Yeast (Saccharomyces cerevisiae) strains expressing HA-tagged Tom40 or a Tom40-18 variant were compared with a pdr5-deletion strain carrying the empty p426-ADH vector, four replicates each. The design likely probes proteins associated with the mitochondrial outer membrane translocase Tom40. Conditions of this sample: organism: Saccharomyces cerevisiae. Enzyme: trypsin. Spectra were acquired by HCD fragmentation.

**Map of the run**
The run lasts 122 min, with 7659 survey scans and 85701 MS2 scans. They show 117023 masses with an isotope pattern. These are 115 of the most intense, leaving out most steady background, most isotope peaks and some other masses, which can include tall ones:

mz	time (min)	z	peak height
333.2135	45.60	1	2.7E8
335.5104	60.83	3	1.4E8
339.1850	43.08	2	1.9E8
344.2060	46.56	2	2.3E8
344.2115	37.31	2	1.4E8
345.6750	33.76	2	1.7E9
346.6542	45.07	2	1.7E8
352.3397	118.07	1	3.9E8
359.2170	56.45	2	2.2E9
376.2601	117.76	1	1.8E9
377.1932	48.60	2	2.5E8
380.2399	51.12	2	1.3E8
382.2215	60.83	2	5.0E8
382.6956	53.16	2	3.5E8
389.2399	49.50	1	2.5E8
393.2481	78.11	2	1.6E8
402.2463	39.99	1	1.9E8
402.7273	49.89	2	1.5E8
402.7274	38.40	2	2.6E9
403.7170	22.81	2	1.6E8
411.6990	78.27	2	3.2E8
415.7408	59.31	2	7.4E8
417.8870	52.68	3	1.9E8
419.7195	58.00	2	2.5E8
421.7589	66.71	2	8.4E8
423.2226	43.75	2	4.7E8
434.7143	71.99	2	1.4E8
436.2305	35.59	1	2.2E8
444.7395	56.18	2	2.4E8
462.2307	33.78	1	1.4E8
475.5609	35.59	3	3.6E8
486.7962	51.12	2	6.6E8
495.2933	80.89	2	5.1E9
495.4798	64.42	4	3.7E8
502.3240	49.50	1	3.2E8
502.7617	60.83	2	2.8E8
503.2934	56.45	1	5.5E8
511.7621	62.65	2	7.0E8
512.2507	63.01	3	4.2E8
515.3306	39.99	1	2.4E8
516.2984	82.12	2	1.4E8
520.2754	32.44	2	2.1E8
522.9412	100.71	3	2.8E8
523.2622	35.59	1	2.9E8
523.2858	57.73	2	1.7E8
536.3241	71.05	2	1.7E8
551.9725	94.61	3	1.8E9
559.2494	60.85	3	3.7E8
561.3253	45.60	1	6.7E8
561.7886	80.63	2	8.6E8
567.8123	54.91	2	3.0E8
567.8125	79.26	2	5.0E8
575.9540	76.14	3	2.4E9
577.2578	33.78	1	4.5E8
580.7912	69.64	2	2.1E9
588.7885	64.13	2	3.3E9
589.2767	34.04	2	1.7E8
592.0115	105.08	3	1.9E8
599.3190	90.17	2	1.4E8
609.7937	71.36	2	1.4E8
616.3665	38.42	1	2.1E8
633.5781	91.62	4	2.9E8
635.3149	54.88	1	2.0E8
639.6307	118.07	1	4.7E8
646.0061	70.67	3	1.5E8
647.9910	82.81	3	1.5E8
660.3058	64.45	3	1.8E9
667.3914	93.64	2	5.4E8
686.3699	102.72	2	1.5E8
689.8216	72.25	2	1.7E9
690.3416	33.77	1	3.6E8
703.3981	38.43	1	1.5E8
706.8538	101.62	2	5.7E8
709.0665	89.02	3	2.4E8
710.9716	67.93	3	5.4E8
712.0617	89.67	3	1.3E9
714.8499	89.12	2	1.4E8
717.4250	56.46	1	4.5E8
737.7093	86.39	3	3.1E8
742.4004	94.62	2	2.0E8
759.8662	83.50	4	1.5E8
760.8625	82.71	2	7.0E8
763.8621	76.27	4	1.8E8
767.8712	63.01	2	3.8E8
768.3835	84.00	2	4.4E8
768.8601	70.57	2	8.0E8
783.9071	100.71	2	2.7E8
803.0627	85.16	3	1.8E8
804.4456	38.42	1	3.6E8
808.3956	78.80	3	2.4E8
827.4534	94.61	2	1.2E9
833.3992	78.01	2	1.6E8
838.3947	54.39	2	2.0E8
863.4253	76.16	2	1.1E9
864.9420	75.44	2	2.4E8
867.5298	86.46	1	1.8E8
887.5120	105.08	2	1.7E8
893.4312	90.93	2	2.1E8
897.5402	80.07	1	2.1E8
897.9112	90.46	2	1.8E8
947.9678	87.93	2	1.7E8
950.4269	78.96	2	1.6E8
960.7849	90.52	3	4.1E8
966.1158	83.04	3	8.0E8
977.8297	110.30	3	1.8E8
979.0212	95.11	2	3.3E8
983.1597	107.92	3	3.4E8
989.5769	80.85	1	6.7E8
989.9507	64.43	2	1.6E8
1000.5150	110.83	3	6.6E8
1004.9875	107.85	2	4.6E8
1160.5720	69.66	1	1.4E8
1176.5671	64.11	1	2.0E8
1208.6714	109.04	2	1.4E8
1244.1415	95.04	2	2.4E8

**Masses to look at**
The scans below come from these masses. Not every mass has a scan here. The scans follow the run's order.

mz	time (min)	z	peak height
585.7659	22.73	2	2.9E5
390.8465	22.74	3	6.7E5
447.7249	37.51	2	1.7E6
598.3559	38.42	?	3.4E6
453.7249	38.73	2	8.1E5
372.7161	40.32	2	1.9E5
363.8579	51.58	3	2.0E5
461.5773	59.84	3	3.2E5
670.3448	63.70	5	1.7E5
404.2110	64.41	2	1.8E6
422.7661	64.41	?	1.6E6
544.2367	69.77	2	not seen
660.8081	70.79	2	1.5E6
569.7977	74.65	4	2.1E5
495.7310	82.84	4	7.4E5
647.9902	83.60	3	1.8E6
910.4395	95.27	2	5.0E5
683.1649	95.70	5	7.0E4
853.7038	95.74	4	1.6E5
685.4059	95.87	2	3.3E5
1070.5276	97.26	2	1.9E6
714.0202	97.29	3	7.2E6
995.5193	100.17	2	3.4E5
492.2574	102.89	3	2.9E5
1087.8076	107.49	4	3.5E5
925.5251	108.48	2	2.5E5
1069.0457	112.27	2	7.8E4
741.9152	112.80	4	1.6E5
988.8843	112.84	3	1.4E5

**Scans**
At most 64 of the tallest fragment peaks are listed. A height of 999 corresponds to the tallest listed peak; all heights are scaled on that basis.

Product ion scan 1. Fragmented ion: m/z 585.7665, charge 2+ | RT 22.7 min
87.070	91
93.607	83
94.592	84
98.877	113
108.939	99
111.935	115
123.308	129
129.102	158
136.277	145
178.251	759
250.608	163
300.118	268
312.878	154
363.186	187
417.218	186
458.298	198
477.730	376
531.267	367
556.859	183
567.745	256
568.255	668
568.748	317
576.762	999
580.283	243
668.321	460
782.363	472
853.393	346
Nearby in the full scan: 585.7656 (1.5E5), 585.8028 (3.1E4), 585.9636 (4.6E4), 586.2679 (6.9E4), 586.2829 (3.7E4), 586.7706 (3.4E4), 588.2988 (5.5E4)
Likeliest peptide: ESTANHNNQR (confidence 99%)
Assignments:
p-H2O++ 576.762
y6+ 782.363
y5+ 668.321
y8++ 477.730
y4+ 531.267
y7+ 853.393
b3-H2O+ 300.118
y3+ 417.218

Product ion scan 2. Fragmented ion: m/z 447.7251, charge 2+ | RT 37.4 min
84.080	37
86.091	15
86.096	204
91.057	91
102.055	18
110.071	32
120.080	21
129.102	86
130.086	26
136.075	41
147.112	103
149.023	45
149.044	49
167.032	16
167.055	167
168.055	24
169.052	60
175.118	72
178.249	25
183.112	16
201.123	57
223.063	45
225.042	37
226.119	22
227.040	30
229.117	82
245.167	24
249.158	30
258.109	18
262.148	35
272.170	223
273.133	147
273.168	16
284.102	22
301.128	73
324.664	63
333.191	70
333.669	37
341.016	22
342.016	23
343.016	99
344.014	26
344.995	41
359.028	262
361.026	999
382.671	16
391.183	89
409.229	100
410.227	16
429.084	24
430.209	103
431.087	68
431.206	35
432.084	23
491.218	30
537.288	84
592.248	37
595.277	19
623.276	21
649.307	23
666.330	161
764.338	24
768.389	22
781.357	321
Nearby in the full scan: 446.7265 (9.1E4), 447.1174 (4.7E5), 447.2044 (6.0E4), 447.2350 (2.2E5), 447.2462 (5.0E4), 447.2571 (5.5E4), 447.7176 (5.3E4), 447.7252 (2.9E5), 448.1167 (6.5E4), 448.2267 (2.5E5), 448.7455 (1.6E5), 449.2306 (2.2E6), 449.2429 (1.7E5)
Likeliest peptide: IDEQHPR (confidence 99%)
Assignments:
y6+ 781.357
y2+ 272.170
L/I immonium 86.096
y5+ 666.330
y3+ 409.229
y6++ 391.183
y4+ 537.288
b2+ 229.117
y1+ 175.118
y5-H2O++ 324.664
a2+ 201.123
y5++ 333.669
H immonium 110.071
y5-NH3+ 649.307
b5+ 623.276
a5+ 595.277
E immonium 102.055
y6-NH3++ 382.671

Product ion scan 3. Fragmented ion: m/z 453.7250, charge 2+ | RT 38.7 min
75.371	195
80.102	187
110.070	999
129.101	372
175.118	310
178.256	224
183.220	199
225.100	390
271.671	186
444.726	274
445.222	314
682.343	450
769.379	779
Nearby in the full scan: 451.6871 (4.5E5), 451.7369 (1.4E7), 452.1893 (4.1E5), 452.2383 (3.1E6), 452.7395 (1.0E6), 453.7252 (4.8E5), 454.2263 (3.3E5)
Likeliest peptide: HSSTFTAR (confidence 90%)
Assignments:
H immonium 110.070
y7+ 769.379
y6+ 682.343
b2+ 225.100
y1+ 175.118
p-H2O++ 444.726

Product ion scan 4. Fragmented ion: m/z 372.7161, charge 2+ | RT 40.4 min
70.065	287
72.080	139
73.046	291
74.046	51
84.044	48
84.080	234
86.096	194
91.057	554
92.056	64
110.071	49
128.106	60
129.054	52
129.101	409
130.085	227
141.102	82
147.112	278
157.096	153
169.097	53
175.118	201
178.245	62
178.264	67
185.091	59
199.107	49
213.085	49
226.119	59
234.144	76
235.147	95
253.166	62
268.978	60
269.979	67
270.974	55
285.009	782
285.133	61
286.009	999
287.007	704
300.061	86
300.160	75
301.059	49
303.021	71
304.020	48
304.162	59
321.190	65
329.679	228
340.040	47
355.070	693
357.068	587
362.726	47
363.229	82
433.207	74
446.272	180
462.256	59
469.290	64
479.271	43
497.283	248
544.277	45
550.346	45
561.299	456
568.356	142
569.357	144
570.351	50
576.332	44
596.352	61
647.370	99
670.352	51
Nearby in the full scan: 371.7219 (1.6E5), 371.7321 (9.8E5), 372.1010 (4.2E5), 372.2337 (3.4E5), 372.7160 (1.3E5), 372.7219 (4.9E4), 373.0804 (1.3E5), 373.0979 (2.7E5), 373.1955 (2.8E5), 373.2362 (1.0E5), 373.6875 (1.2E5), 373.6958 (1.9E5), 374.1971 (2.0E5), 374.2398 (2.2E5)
Likeliest peptide: PAKTAEK (confidence 25%) or PGKVESK (confidence 10%)
Different peptides fit this precursor.
Assignments under the best match:
y1-H2O+ 129.101
P immonium 70.065
y1+ 147.112
K-NH3 immonium 84.080
y1-NH3+ 130.085
y6+ 647.370
a2+ 141.102
b2+ 169.097
E-H2O immonium 84.044
y5+ 576.332

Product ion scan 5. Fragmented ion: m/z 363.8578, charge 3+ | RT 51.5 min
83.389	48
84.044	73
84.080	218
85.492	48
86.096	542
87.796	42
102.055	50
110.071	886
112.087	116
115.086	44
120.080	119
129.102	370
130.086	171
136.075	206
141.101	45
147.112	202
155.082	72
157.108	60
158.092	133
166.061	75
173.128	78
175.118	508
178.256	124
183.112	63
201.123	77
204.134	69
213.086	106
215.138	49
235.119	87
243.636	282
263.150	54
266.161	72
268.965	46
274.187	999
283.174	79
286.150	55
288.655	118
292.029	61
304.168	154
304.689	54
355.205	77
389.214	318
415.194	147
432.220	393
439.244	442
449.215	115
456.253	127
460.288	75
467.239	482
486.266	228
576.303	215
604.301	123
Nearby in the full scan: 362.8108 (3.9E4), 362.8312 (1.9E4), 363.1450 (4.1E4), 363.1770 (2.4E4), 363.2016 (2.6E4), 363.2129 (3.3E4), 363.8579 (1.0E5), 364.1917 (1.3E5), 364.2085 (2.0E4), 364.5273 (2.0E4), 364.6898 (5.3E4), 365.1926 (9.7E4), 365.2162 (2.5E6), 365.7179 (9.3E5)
Likeliest peptide: RFYHPDVR (confidence 99%)
Assignments:
y2+ 274.187
H immonium 110.071
y1+ 175.118
b3+ 467.239
a3+ 439.244
y3+ 389.214
y4++ 243.636
y4+ 486.266
a4+ 576.303
Y immonium 136.075
y1-NH3+ 158.092
b4+ 604.301
F immonium 120.080
R-NH3 immonium 112.087
HPDV internal 449.215
PD internal 213.086
HP internal 235.119
y1-H2O+ 157.108

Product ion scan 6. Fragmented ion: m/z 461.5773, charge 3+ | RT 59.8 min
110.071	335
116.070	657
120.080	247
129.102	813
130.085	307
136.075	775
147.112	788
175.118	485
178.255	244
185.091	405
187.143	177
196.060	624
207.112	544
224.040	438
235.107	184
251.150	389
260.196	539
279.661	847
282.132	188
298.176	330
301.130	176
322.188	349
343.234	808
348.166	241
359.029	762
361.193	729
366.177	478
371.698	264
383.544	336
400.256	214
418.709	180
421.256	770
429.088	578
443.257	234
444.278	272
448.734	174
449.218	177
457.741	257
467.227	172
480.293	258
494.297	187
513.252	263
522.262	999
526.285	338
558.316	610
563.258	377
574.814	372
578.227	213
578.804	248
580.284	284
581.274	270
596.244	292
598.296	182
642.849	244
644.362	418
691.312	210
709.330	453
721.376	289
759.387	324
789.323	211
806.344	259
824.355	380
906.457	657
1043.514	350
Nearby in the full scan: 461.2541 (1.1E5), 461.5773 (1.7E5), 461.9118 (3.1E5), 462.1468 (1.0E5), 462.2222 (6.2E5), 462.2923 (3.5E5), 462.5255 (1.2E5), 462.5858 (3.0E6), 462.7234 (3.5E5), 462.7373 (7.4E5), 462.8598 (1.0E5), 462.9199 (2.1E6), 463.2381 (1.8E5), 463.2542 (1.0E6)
Likeliest peptide: YAPSVQLNHTPR (confidence 90%)
Assignments:
Y immonium 136.075
a2+ 207.112
y1+ 175.118
y10++ 574.814
y9++ 526.285
y10+++ 383.544
H immonium 110.071
b2+ 235.107

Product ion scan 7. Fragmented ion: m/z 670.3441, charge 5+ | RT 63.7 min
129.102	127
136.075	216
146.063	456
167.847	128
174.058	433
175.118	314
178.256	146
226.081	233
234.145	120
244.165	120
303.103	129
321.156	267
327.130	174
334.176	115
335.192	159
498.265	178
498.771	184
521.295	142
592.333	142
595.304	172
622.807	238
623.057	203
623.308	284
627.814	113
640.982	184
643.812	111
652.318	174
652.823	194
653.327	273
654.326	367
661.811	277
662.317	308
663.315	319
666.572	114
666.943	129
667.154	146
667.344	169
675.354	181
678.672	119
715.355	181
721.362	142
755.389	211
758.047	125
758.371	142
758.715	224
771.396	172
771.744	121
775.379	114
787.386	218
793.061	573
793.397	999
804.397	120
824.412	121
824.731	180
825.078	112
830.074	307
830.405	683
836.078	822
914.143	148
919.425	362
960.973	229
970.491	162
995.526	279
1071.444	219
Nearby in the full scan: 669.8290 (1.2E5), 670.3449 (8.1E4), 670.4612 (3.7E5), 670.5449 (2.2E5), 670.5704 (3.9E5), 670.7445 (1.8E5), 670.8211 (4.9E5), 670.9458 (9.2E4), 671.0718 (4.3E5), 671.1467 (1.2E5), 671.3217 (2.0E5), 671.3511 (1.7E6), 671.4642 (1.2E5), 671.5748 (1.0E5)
Likeliest peptide: QQSHQPQVLHHQTSLKPIQNVDEGC[+71.0371]ISPK (confidence 60%)
Assignments:
y8+ 919.425
b11-NH3++ iso2 653.327
b11-NH3++ iso1 652.823
y6+ 675.354
b3-NH3+ 327.130
b11-NH3++ 652.318
p-NH3^5 666.943
y1-H2O+ 129.102
y7+ 804.397
y2+ 244.165

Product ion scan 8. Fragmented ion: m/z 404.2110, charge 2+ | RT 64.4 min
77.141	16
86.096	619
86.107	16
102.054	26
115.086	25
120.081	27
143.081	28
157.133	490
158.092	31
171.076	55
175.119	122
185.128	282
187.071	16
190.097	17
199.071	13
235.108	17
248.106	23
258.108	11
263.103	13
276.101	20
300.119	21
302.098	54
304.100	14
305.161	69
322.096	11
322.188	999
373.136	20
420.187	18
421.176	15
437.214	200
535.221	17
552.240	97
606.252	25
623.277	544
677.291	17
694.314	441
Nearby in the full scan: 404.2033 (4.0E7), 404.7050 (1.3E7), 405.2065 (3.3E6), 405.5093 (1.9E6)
Likeliest peptide: unidentified

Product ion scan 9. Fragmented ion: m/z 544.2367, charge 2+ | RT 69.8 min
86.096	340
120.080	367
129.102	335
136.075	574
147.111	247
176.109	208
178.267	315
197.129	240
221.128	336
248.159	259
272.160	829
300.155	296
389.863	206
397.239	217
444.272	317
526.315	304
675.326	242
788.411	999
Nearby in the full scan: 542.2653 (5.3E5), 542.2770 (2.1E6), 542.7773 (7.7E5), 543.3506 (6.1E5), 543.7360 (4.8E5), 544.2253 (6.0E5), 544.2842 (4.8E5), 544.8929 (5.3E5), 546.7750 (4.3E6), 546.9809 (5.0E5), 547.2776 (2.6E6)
Likeliest peptide: no peptide assigned

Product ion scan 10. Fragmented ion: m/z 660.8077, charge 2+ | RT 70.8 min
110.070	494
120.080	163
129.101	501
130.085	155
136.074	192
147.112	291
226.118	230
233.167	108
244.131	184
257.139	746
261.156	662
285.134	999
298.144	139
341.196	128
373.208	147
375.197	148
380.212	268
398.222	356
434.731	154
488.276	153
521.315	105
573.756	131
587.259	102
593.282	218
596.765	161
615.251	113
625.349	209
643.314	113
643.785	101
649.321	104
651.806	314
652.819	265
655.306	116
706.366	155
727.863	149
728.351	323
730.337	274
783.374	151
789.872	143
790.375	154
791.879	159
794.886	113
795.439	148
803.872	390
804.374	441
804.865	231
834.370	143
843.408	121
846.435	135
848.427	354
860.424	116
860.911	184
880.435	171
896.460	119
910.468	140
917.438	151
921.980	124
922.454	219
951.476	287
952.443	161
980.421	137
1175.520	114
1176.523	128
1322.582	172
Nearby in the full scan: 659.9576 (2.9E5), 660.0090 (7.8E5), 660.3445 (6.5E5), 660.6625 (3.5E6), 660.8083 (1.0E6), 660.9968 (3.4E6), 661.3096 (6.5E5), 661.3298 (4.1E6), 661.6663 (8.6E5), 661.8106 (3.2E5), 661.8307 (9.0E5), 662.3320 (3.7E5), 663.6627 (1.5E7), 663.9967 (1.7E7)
Likeliest peptide: GGTFDHIHDGHK (confidence 70%)
Assignments:
y1-H2O+ 129.101
H immonium 110.070
b7+ 728.351
p-H2O++ 651.806
y1+ 147.112
y5+ 593.282
F immonium 120.080
y6+ 706.366
y1-NH3+ 130.085
b9+ 980.421
y3+ 341.196
y7+ 843.408
b6+ 615.251
a6+ 587.259

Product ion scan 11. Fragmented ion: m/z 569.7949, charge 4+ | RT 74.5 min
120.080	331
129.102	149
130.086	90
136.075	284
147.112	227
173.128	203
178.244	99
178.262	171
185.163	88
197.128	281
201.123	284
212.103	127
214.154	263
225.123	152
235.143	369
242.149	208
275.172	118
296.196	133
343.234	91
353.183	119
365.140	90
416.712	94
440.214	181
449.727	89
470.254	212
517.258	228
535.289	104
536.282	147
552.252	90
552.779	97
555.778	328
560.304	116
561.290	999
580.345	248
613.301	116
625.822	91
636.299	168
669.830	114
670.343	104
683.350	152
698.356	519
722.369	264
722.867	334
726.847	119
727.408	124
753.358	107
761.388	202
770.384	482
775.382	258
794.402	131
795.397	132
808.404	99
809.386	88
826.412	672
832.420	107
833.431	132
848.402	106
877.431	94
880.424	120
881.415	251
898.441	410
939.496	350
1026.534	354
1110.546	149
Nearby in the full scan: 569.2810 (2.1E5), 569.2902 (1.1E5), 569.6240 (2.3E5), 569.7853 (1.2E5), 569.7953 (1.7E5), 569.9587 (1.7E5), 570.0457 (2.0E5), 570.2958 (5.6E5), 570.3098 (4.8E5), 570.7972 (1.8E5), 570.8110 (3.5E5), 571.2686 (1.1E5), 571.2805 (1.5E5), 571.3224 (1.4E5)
Likeliest peptide: KPGTPVFPNLDPTHSQTFHR (confidence 90%)
Assignments:
y15++ 898.441
F immonium 120.080
y9++ 555.778
y6+ 775.382
b6+ 580.345
y13+++ 517.258
PNLD internal 440.214
y9+ 1110.546
b7+ 727.408
PGTP internal 353.183
y12++ 726.847
y10++ 613.301
y4+ 560.304
y11++ 669.830
y5-H2O+ 670.343

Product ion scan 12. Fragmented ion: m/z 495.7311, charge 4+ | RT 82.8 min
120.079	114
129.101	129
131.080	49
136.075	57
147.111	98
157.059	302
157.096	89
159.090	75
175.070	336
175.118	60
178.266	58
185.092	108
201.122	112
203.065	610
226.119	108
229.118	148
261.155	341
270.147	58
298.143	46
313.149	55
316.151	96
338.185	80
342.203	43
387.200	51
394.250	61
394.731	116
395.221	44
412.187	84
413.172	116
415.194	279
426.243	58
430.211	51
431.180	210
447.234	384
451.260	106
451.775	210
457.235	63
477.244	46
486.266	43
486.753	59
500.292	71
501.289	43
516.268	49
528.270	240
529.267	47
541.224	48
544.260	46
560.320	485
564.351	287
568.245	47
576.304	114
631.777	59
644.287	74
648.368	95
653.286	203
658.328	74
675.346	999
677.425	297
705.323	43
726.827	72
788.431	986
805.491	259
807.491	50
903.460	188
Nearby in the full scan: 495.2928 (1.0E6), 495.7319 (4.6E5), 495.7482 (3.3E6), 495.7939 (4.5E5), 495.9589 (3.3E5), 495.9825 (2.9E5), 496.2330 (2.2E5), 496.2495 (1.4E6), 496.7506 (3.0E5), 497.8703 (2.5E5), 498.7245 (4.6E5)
Likeliest peptide: REEIFGLDTYAAGSTSPK with a calcium ion in place of two protons (+37.947 Da); the site is not settled (confidence 30%)
Assignments:
b5+ 675.346
b3+ 415.194
b4+ 528.270
y13++ 653.286
y1-H2O+ 129.101
y6+ 576.304
F immonium 120.079
y1+ 147.111
y3-H2O++ 157.096
b5-NH3+ 658.328
y13-H2O++ 644.287
y14++ 726.827
b10++ 631.777
Y immonium 136.075
a3+ 387.200
b9-H2O++ 541.224

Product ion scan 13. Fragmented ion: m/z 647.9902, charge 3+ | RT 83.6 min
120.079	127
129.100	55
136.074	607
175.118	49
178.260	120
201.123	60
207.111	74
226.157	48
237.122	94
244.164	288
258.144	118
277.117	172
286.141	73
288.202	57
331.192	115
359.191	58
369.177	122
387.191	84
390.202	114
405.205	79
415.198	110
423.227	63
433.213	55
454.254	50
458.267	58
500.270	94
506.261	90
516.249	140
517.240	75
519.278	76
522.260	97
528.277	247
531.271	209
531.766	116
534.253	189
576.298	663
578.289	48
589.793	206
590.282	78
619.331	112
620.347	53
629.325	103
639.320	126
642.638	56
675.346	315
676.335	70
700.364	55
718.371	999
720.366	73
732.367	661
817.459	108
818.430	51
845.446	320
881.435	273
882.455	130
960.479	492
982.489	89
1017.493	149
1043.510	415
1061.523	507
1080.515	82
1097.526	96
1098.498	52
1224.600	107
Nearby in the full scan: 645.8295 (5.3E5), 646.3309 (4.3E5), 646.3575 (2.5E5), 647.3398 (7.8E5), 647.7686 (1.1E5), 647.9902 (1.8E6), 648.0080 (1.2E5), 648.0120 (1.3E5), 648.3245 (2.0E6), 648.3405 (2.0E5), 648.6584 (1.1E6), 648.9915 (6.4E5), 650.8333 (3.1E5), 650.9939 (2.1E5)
Likeliest peptide: REEIFGLDTYAAGSTSPK (confidence 99%)
Assignments:
y8+ 718.371
y6+ 576.298
b6+ 732.367
Y immonium 136.074
b9+ 1061.523
b8+ 960.479
b9-H2O+ 1043.510
b7+ 845.446
b5+ 675.346
y2+ 244.164
y9+ 881.435
b4+ 528.277
b9++ 531.271
F immonium 120.079
b11-H2O++ 639.320
y3+ 331.192
EIF internal 390.202
b3+ 415.198
a7+ 817.459
b10+ 1224.600
y7-H2O+ 629.325
b9-H2O++ 522.260
y11+ 1097.526
y10+ 982.489
a3+ 387.191
y5+ 519.278
GLD internal 286.141
b7++ 423.227
y8-H2O+ 700.364
y2-H2O+ 226.157

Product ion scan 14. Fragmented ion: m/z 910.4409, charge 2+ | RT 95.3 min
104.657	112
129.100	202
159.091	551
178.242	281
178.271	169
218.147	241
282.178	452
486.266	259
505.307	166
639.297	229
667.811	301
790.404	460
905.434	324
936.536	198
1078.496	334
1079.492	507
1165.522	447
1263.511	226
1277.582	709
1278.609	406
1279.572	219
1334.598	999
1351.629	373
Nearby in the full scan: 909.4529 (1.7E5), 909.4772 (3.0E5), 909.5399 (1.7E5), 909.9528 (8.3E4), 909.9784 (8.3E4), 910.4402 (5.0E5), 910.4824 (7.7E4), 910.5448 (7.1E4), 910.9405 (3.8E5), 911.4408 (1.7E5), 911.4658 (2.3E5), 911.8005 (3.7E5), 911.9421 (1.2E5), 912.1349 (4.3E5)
Likeliest peptide: VSIWGPTC[+71.0371]DGLDC[+71.0371]IAK (confidence 90%)
Assignments:
y12+ 1334.598
y11+ 1277.582
W immonium 159.091
y9+ 1079.492
y7+ 790.404
b3-H2O+ 282.178
y8+ 905.434
y12++ 667.811
b4+ 486.266
y2+ 218.147
y11++ 639.297
y1-H2O+ 129.100

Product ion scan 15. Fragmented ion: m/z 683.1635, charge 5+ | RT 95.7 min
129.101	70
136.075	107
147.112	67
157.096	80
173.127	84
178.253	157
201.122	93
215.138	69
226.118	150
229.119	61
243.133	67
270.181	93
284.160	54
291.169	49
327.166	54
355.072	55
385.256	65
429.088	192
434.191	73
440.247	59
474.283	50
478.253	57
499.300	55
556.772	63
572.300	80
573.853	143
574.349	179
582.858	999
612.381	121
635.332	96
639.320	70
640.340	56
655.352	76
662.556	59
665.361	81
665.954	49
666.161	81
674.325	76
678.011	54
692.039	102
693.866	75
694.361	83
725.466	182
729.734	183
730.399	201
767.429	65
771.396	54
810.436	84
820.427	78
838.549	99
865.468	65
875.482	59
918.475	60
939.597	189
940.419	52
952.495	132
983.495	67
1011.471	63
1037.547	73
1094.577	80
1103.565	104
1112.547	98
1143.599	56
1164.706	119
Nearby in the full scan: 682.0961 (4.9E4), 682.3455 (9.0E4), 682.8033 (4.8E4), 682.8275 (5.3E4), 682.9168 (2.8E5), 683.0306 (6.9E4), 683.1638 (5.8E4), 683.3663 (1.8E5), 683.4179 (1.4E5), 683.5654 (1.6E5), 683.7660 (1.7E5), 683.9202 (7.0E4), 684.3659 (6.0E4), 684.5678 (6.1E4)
Likeliest peptide: SPILHNTGYEILGLPHKFDKFETESAQLVK (confidence 90%)
Assignments:
y19+++ 729.734
y16++ 952.495
Y immonium 136.075
y18+++ 692.039
b10+ 1112.547
y16+++ 635.332
a3+ 270.181
y21+++ 810.436
a2+ 157.096
b8+ 820.427
y18++ 1037.547
y1-H2O+ 129.101
y1+ 147.112
b9+ 983.495
y20+++ 767.429
b10++ 556.772
y8+ 875.482
y11++ 640.340
y13++ 771.396

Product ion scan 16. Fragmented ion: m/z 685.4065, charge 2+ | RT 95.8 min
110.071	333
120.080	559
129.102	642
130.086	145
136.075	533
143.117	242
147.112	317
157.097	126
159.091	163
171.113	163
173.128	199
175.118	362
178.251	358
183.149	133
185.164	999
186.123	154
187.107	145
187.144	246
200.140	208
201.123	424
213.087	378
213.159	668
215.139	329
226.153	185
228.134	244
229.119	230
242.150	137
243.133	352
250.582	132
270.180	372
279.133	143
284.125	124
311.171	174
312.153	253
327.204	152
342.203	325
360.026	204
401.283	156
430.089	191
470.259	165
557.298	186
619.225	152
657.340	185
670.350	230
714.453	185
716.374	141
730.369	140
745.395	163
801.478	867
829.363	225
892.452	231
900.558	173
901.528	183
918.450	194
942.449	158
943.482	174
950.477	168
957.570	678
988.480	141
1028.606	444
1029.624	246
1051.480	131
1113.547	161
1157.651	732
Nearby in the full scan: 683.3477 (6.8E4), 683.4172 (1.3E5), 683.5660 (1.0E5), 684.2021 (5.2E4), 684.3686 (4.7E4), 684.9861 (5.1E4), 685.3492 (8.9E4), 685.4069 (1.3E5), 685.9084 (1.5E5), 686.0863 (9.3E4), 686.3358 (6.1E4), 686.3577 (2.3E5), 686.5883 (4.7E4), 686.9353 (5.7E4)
Likeliest peptide: LVEAGVSAELLLR (confidence 99%)
Assignments:
a2+ 185.164
y7+ 801.478
y11+ 1157.651
y9+ 957.570
b2+ 213.159
y10+ 1028.606
y1+ 175.118
b3+ 342.203
AGV internal 228.134
y6+ 714.453
y8+ 900.558
b5+ 470.259
y3+ 401.283

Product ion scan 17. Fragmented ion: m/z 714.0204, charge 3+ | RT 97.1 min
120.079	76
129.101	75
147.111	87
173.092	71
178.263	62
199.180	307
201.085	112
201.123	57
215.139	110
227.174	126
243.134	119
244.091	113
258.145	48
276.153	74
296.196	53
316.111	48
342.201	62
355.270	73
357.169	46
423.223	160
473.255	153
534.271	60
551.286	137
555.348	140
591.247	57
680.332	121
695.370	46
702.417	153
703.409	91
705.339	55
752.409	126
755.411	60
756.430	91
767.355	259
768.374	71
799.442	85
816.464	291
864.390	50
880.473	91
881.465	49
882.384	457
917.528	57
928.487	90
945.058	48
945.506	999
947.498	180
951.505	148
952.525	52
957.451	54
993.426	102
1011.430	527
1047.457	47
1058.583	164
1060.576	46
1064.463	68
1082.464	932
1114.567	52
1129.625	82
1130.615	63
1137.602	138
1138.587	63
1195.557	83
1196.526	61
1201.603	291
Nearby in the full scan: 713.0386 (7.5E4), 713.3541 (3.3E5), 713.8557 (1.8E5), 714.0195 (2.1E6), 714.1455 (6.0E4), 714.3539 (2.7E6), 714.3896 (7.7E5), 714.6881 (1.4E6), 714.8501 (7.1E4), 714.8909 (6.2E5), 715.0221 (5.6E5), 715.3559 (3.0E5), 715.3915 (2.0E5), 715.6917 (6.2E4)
Likeliest peptide: KLIEAFNEIAEDSEQFEK (confidence 99%)
Assignments:
b8+ 945.506
y9+ 1082.464
y8+ 1011.430
y7+ 882.384
b7+ 816.464
y6+ 767.355
b9+ 1058.583
y3+ 423.223
b6+ 702.417
b8++ 473.255
b5+ 555.348
y4+ 551.286
y5+ 680.332
IE internal 243.134
NE internal 244.091
EA internal 201.085
IE-CO internal 215.139
y8-H2O+ 993.426
b8-NH3+ 928.487
y1+ 147.111
b7-NH3+ 799.442
y10+ 1195.557
b10+ 1129.625
F immonium 120.079
y1-H2O+ 129.101
y2+ 276.153
b3+ 355.270
EA-CO internal 173.092
y9-H2O+ 1064.463
y7-H2O+ 864.390
y2-H2O+ 258.145
AED internal 316.111
Probable co-eluting peptide: IISYAQGFM[+15.9949]LIR, charge 2, m/z 714.39; its peaks: b2+ 227.174, y6+ 752.409, y7+ 880.473, y8+ 951.505, y9+ 1114.567, y10+ 1201.603

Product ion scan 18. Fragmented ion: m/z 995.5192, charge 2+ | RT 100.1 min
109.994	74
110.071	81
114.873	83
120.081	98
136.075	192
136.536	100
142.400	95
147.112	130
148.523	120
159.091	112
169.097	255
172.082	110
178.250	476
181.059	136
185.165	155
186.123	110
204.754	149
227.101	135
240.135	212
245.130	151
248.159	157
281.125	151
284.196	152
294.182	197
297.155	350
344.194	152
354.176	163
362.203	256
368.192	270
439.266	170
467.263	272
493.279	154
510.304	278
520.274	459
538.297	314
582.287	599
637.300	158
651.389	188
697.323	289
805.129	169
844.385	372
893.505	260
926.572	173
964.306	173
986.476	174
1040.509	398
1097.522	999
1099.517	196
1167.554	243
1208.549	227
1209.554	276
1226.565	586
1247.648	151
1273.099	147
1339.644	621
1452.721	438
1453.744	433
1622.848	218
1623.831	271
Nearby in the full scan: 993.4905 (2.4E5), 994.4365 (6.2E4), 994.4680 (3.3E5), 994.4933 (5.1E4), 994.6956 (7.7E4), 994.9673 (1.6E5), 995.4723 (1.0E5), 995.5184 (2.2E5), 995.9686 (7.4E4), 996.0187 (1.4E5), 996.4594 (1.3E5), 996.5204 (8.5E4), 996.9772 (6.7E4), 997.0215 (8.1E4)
Likeliest peptide: APAQGLLLEGPVFDGYNTK (confidence 99%)
Assignments:
y10+ 1097.522
y12+ 1339.644
y5+ 582.287
y11+ 1226.565
y13+ 1452.721
y9+ 1040.509
y7+ 844.385
PAQ internal 297.155
b6+ 538.297
y6+ 697.323
a6+ 510.304
y11-NH3+ 1209.554
PAQGL internal 467.263
b4+ 368.192
b9+ 893.505
y3+ 362.203
b2+ 169.097
y11-H2O+ 1208.549
y15+ 1622.848
b3+ 240.135
Y immonium 136.075
b7+ 651.389
PAQG internal 354.176
y2+ 248.159
y3-H2O+ 344.194
GLL internal 284.196
y1+ 147.112
F immonium 120.081

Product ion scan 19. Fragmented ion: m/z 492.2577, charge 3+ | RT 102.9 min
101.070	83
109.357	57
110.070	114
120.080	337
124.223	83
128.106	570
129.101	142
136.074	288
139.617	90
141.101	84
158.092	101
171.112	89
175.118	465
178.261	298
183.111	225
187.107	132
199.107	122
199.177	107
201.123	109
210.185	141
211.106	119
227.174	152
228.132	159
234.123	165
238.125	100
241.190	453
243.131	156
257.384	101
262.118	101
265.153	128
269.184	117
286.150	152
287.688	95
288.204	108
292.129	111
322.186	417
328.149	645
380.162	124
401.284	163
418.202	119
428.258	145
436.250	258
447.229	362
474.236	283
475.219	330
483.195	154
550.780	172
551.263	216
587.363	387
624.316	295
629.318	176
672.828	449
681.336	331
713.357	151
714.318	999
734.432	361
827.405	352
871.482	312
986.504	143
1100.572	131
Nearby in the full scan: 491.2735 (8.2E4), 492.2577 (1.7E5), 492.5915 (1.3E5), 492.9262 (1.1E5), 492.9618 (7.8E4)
Likeliest peptide: LNFNDHFWLLR (confidence 99%)
Assignments:
y1+ 175.118
y10-NH3++ 672.828
y4+ 587.363
y5+ 734.432
F immonium 120.080
y10++ 681.336
y6+ 871.482
y9++ 624.316
y6++ 436.250
y8++ 550.780
y3+ 401.284
b2+ 228.132
y7+ 986.504
b2-NH3+ 211.106
H immonium 110.070
y2+ 288.204
y1-NH3+ 158.092

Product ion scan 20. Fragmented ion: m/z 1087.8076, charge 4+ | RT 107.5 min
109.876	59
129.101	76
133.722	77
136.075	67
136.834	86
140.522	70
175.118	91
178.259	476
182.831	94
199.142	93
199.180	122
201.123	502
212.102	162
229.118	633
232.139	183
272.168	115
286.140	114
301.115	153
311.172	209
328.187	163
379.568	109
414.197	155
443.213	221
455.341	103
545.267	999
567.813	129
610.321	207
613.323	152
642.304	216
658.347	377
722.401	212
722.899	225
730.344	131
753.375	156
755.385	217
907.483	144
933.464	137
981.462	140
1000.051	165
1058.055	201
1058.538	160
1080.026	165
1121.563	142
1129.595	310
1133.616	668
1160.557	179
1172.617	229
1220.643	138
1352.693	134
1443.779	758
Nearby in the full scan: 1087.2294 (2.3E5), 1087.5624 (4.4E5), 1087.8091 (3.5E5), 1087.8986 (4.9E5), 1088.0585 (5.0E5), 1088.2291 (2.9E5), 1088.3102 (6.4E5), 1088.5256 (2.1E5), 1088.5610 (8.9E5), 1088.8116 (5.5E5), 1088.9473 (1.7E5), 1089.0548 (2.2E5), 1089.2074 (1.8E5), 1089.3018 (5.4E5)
Likeliest peptide: DLVDLGIWDEGM[+15.9949]KQYLITQN[+0.9840]GSIQGLPNVPQELKDLYK (confidence 55%)
Assignments:
y12+ 1443.779
y9+ 1133.616
b2+ 229.118
a2+ 201.123
y12++ iso1 722.899
b4+ 443.213
y12++ 722.401
PNV internal 311.172
y18++ 1000.051
b3+ 328.187
QN[+0.9840]G internal 301.115
b6+ 613.323
DLG internal 286.140
y1-H2O+ 129.101
Y immonium 136.075

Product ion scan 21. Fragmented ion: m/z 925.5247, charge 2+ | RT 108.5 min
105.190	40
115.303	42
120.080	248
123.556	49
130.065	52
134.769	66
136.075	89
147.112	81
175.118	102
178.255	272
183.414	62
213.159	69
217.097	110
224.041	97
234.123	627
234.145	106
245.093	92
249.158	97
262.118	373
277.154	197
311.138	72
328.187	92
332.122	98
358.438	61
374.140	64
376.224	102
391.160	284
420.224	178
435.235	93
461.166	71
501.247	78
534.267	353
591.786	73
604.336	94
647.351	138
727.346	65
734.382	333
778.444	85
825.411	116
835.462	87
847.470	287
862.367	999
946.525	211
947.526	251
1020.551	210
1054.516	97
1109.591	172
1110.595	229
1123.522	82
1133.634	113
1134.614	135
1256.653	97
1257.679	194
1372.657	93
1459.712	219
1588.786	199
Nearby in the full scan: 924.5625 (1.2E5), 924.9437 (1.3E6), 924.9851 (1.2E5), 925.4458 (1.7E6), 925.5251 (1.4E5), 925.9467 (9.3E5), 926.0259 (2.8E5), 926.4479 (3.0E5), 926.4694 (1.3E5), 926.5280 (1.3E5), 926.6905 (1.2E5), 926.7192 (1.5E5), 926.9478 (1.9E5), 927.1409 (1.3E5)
Likeliest peptide: YLVLDILGQGTFGQVVK (confidence 99%)
Assignments:
F immonium 120.080
y10+ 1020.551
b2+ 277.154
y11+ 1133.634
b3+ 376.224
a2+ 249.158
b5+ 604.336
Y immonium 136.075
y8+ 835.462
y7+ 778.444
y1+ 147.112
Probable co-eluting peptide: NFESDFYVLSINWSK, charge 2, m/z 924.94; its peaks: y2+ 234.145, b2+ 262.118, b3+ 391.160, y3+ 420.224, y4+ 534.267, y5+ 647.351, y6+ 734.382, y7+ 847.470

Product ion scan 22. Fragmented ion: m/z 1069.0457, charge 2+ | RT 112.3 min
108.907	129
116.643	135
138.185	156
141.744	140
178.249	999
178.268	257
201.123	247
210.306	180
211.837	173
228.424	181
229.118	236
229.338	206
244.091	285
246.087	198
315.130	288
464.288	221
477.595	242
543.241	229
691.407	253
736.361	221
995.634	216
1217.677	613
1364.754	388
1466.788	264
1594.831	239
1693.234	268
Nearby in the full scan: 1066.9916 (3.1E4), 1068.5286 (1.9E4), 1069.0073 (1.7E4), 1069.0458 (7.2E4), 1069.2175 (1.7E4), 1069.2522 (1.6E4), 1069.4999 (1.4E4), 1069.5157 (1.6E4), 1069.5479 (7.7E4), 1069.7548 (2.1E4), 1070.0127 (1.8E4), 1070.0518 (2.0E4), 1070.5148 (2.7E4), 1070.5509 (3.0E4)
Likeliest peptide: DIDQAETFGQDLLNLGFLK (confidence 90%)
Assignments:
y11+ 1217.677
y12+ 1364.754
DQA internal 315.130
y6+ 691.407
a2+ 201.123
y14+ 1594.831
b2+ 229.118
b5+ 543.241
y4+ 464.288

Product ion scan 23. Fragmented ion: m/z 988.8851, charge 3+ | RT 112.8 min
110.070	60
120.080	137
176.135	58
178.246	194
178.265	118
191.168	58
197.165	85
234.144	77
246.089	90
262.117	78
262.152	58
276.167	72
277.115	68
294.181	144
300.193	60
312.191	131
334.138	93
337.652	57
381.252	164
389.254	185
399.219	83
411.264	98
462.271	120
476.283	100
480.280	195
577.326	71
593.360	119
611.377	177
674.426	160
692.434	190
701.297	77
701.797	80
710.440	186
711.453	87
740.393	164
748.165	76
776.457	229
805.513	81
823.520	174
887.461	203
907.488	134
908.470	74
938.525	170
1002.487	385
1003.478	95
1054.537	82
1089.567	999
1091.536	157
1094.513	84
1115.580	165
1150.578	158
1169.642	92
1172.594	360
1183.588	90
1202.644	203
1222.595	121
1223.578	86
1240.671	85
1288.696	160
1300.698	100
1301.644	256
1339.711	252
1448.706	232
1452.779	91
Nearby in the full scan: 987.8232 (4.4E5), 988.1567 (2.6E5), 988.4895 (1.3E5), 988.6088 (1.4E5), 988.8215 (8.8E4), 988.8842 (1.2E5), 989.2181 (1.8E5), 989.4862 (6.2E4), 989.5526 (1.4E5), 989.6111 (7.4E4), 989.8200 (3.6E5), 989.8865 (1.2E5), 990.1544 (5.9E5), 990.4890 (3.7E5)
Likeliest peptide: KFLPAADALLEMIVLHLPSPVTAQAYR (confidence 90%)
Assignments:
y10+ 1089.567
y12+ 1339.711
y8-H2O+ 887.461
y11+ 1202.644
b3+ 389.254
b17++ 938.525
y24++ 1288.696
F immonium 120.080
b12+ 1300.698
b11+ 1169.642
y13+ 1452.779
b8-NH3++ 399.219
b2+ 276.167
H immonium 110.070

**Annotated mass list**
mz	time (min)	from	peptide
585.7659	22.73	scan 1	ESTANHNNQR
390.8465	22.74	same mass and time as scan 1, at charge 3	ESTANHNNQR
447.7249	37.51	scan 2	IDEQHPR
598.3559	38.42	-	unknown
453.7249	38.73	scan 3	HSSTFTAR
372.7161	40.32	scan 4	PAKTAEK (only a guess)
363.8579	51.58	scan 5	RFYHPDVR
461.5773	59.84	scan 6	YAPSVQLNHTPR
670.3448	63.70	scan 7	QQSHQPQVLHHQTSLKPIQNVDEGC[+71.0371]ISPK (uncertain)
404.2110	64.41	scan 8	unknown
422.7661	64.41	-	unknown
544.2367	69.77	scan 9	unknown
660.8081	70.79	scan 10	GGTFDHIHDGHK (uncertain)
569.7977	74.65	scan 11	KPGTPVFPNLDPTHSQTFHR
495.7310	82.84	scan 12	REEIFGLDTYAAGSTSPK and a calcium ion in place of two protons (+37.947 Da), position not fixed by the fragments (only a guess)
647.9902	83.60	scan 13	REEIFGLDTYAAGSTSPK
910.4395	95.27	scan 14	VSIWGPTC[+71.0371]DGLDC[+71.0371]IAK
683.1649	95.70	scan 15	SPILHNTGYEILGLPHKFDKFETESAQLVK
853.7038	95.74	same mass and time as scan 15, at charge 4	SPILHNTGYEILGLPHKFDKFETESAQLVK
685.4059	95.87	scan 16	LVEAGVSAELLLR
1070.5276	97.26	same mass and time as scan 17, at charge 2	KLIEAFNEIAEDSEQFEK
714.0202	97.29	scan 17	KLIEAFNEIAEDSEQFEK
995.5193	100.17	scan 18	APAQGLLLEGPVFDGYNTK
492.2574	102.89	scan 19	LNFNDHFWLLR
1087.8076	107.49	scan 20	DLVDLGIWDEGM[+15.9949]KQYLITQN[+0.9840]GSIQGLPNVPQELKDLYK (uncertain)
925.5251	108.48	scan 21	YLVLDILGQGTFGQVVK
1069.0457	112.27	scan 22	DIDQAETFGQDLLNLGFLK
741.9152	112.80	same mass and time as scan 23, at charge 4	KFLPAADALLEMIVLHLPSPVTAQAYR
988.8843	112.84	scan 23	KFLPAADALLEMIVLHLPSPVTAQAYR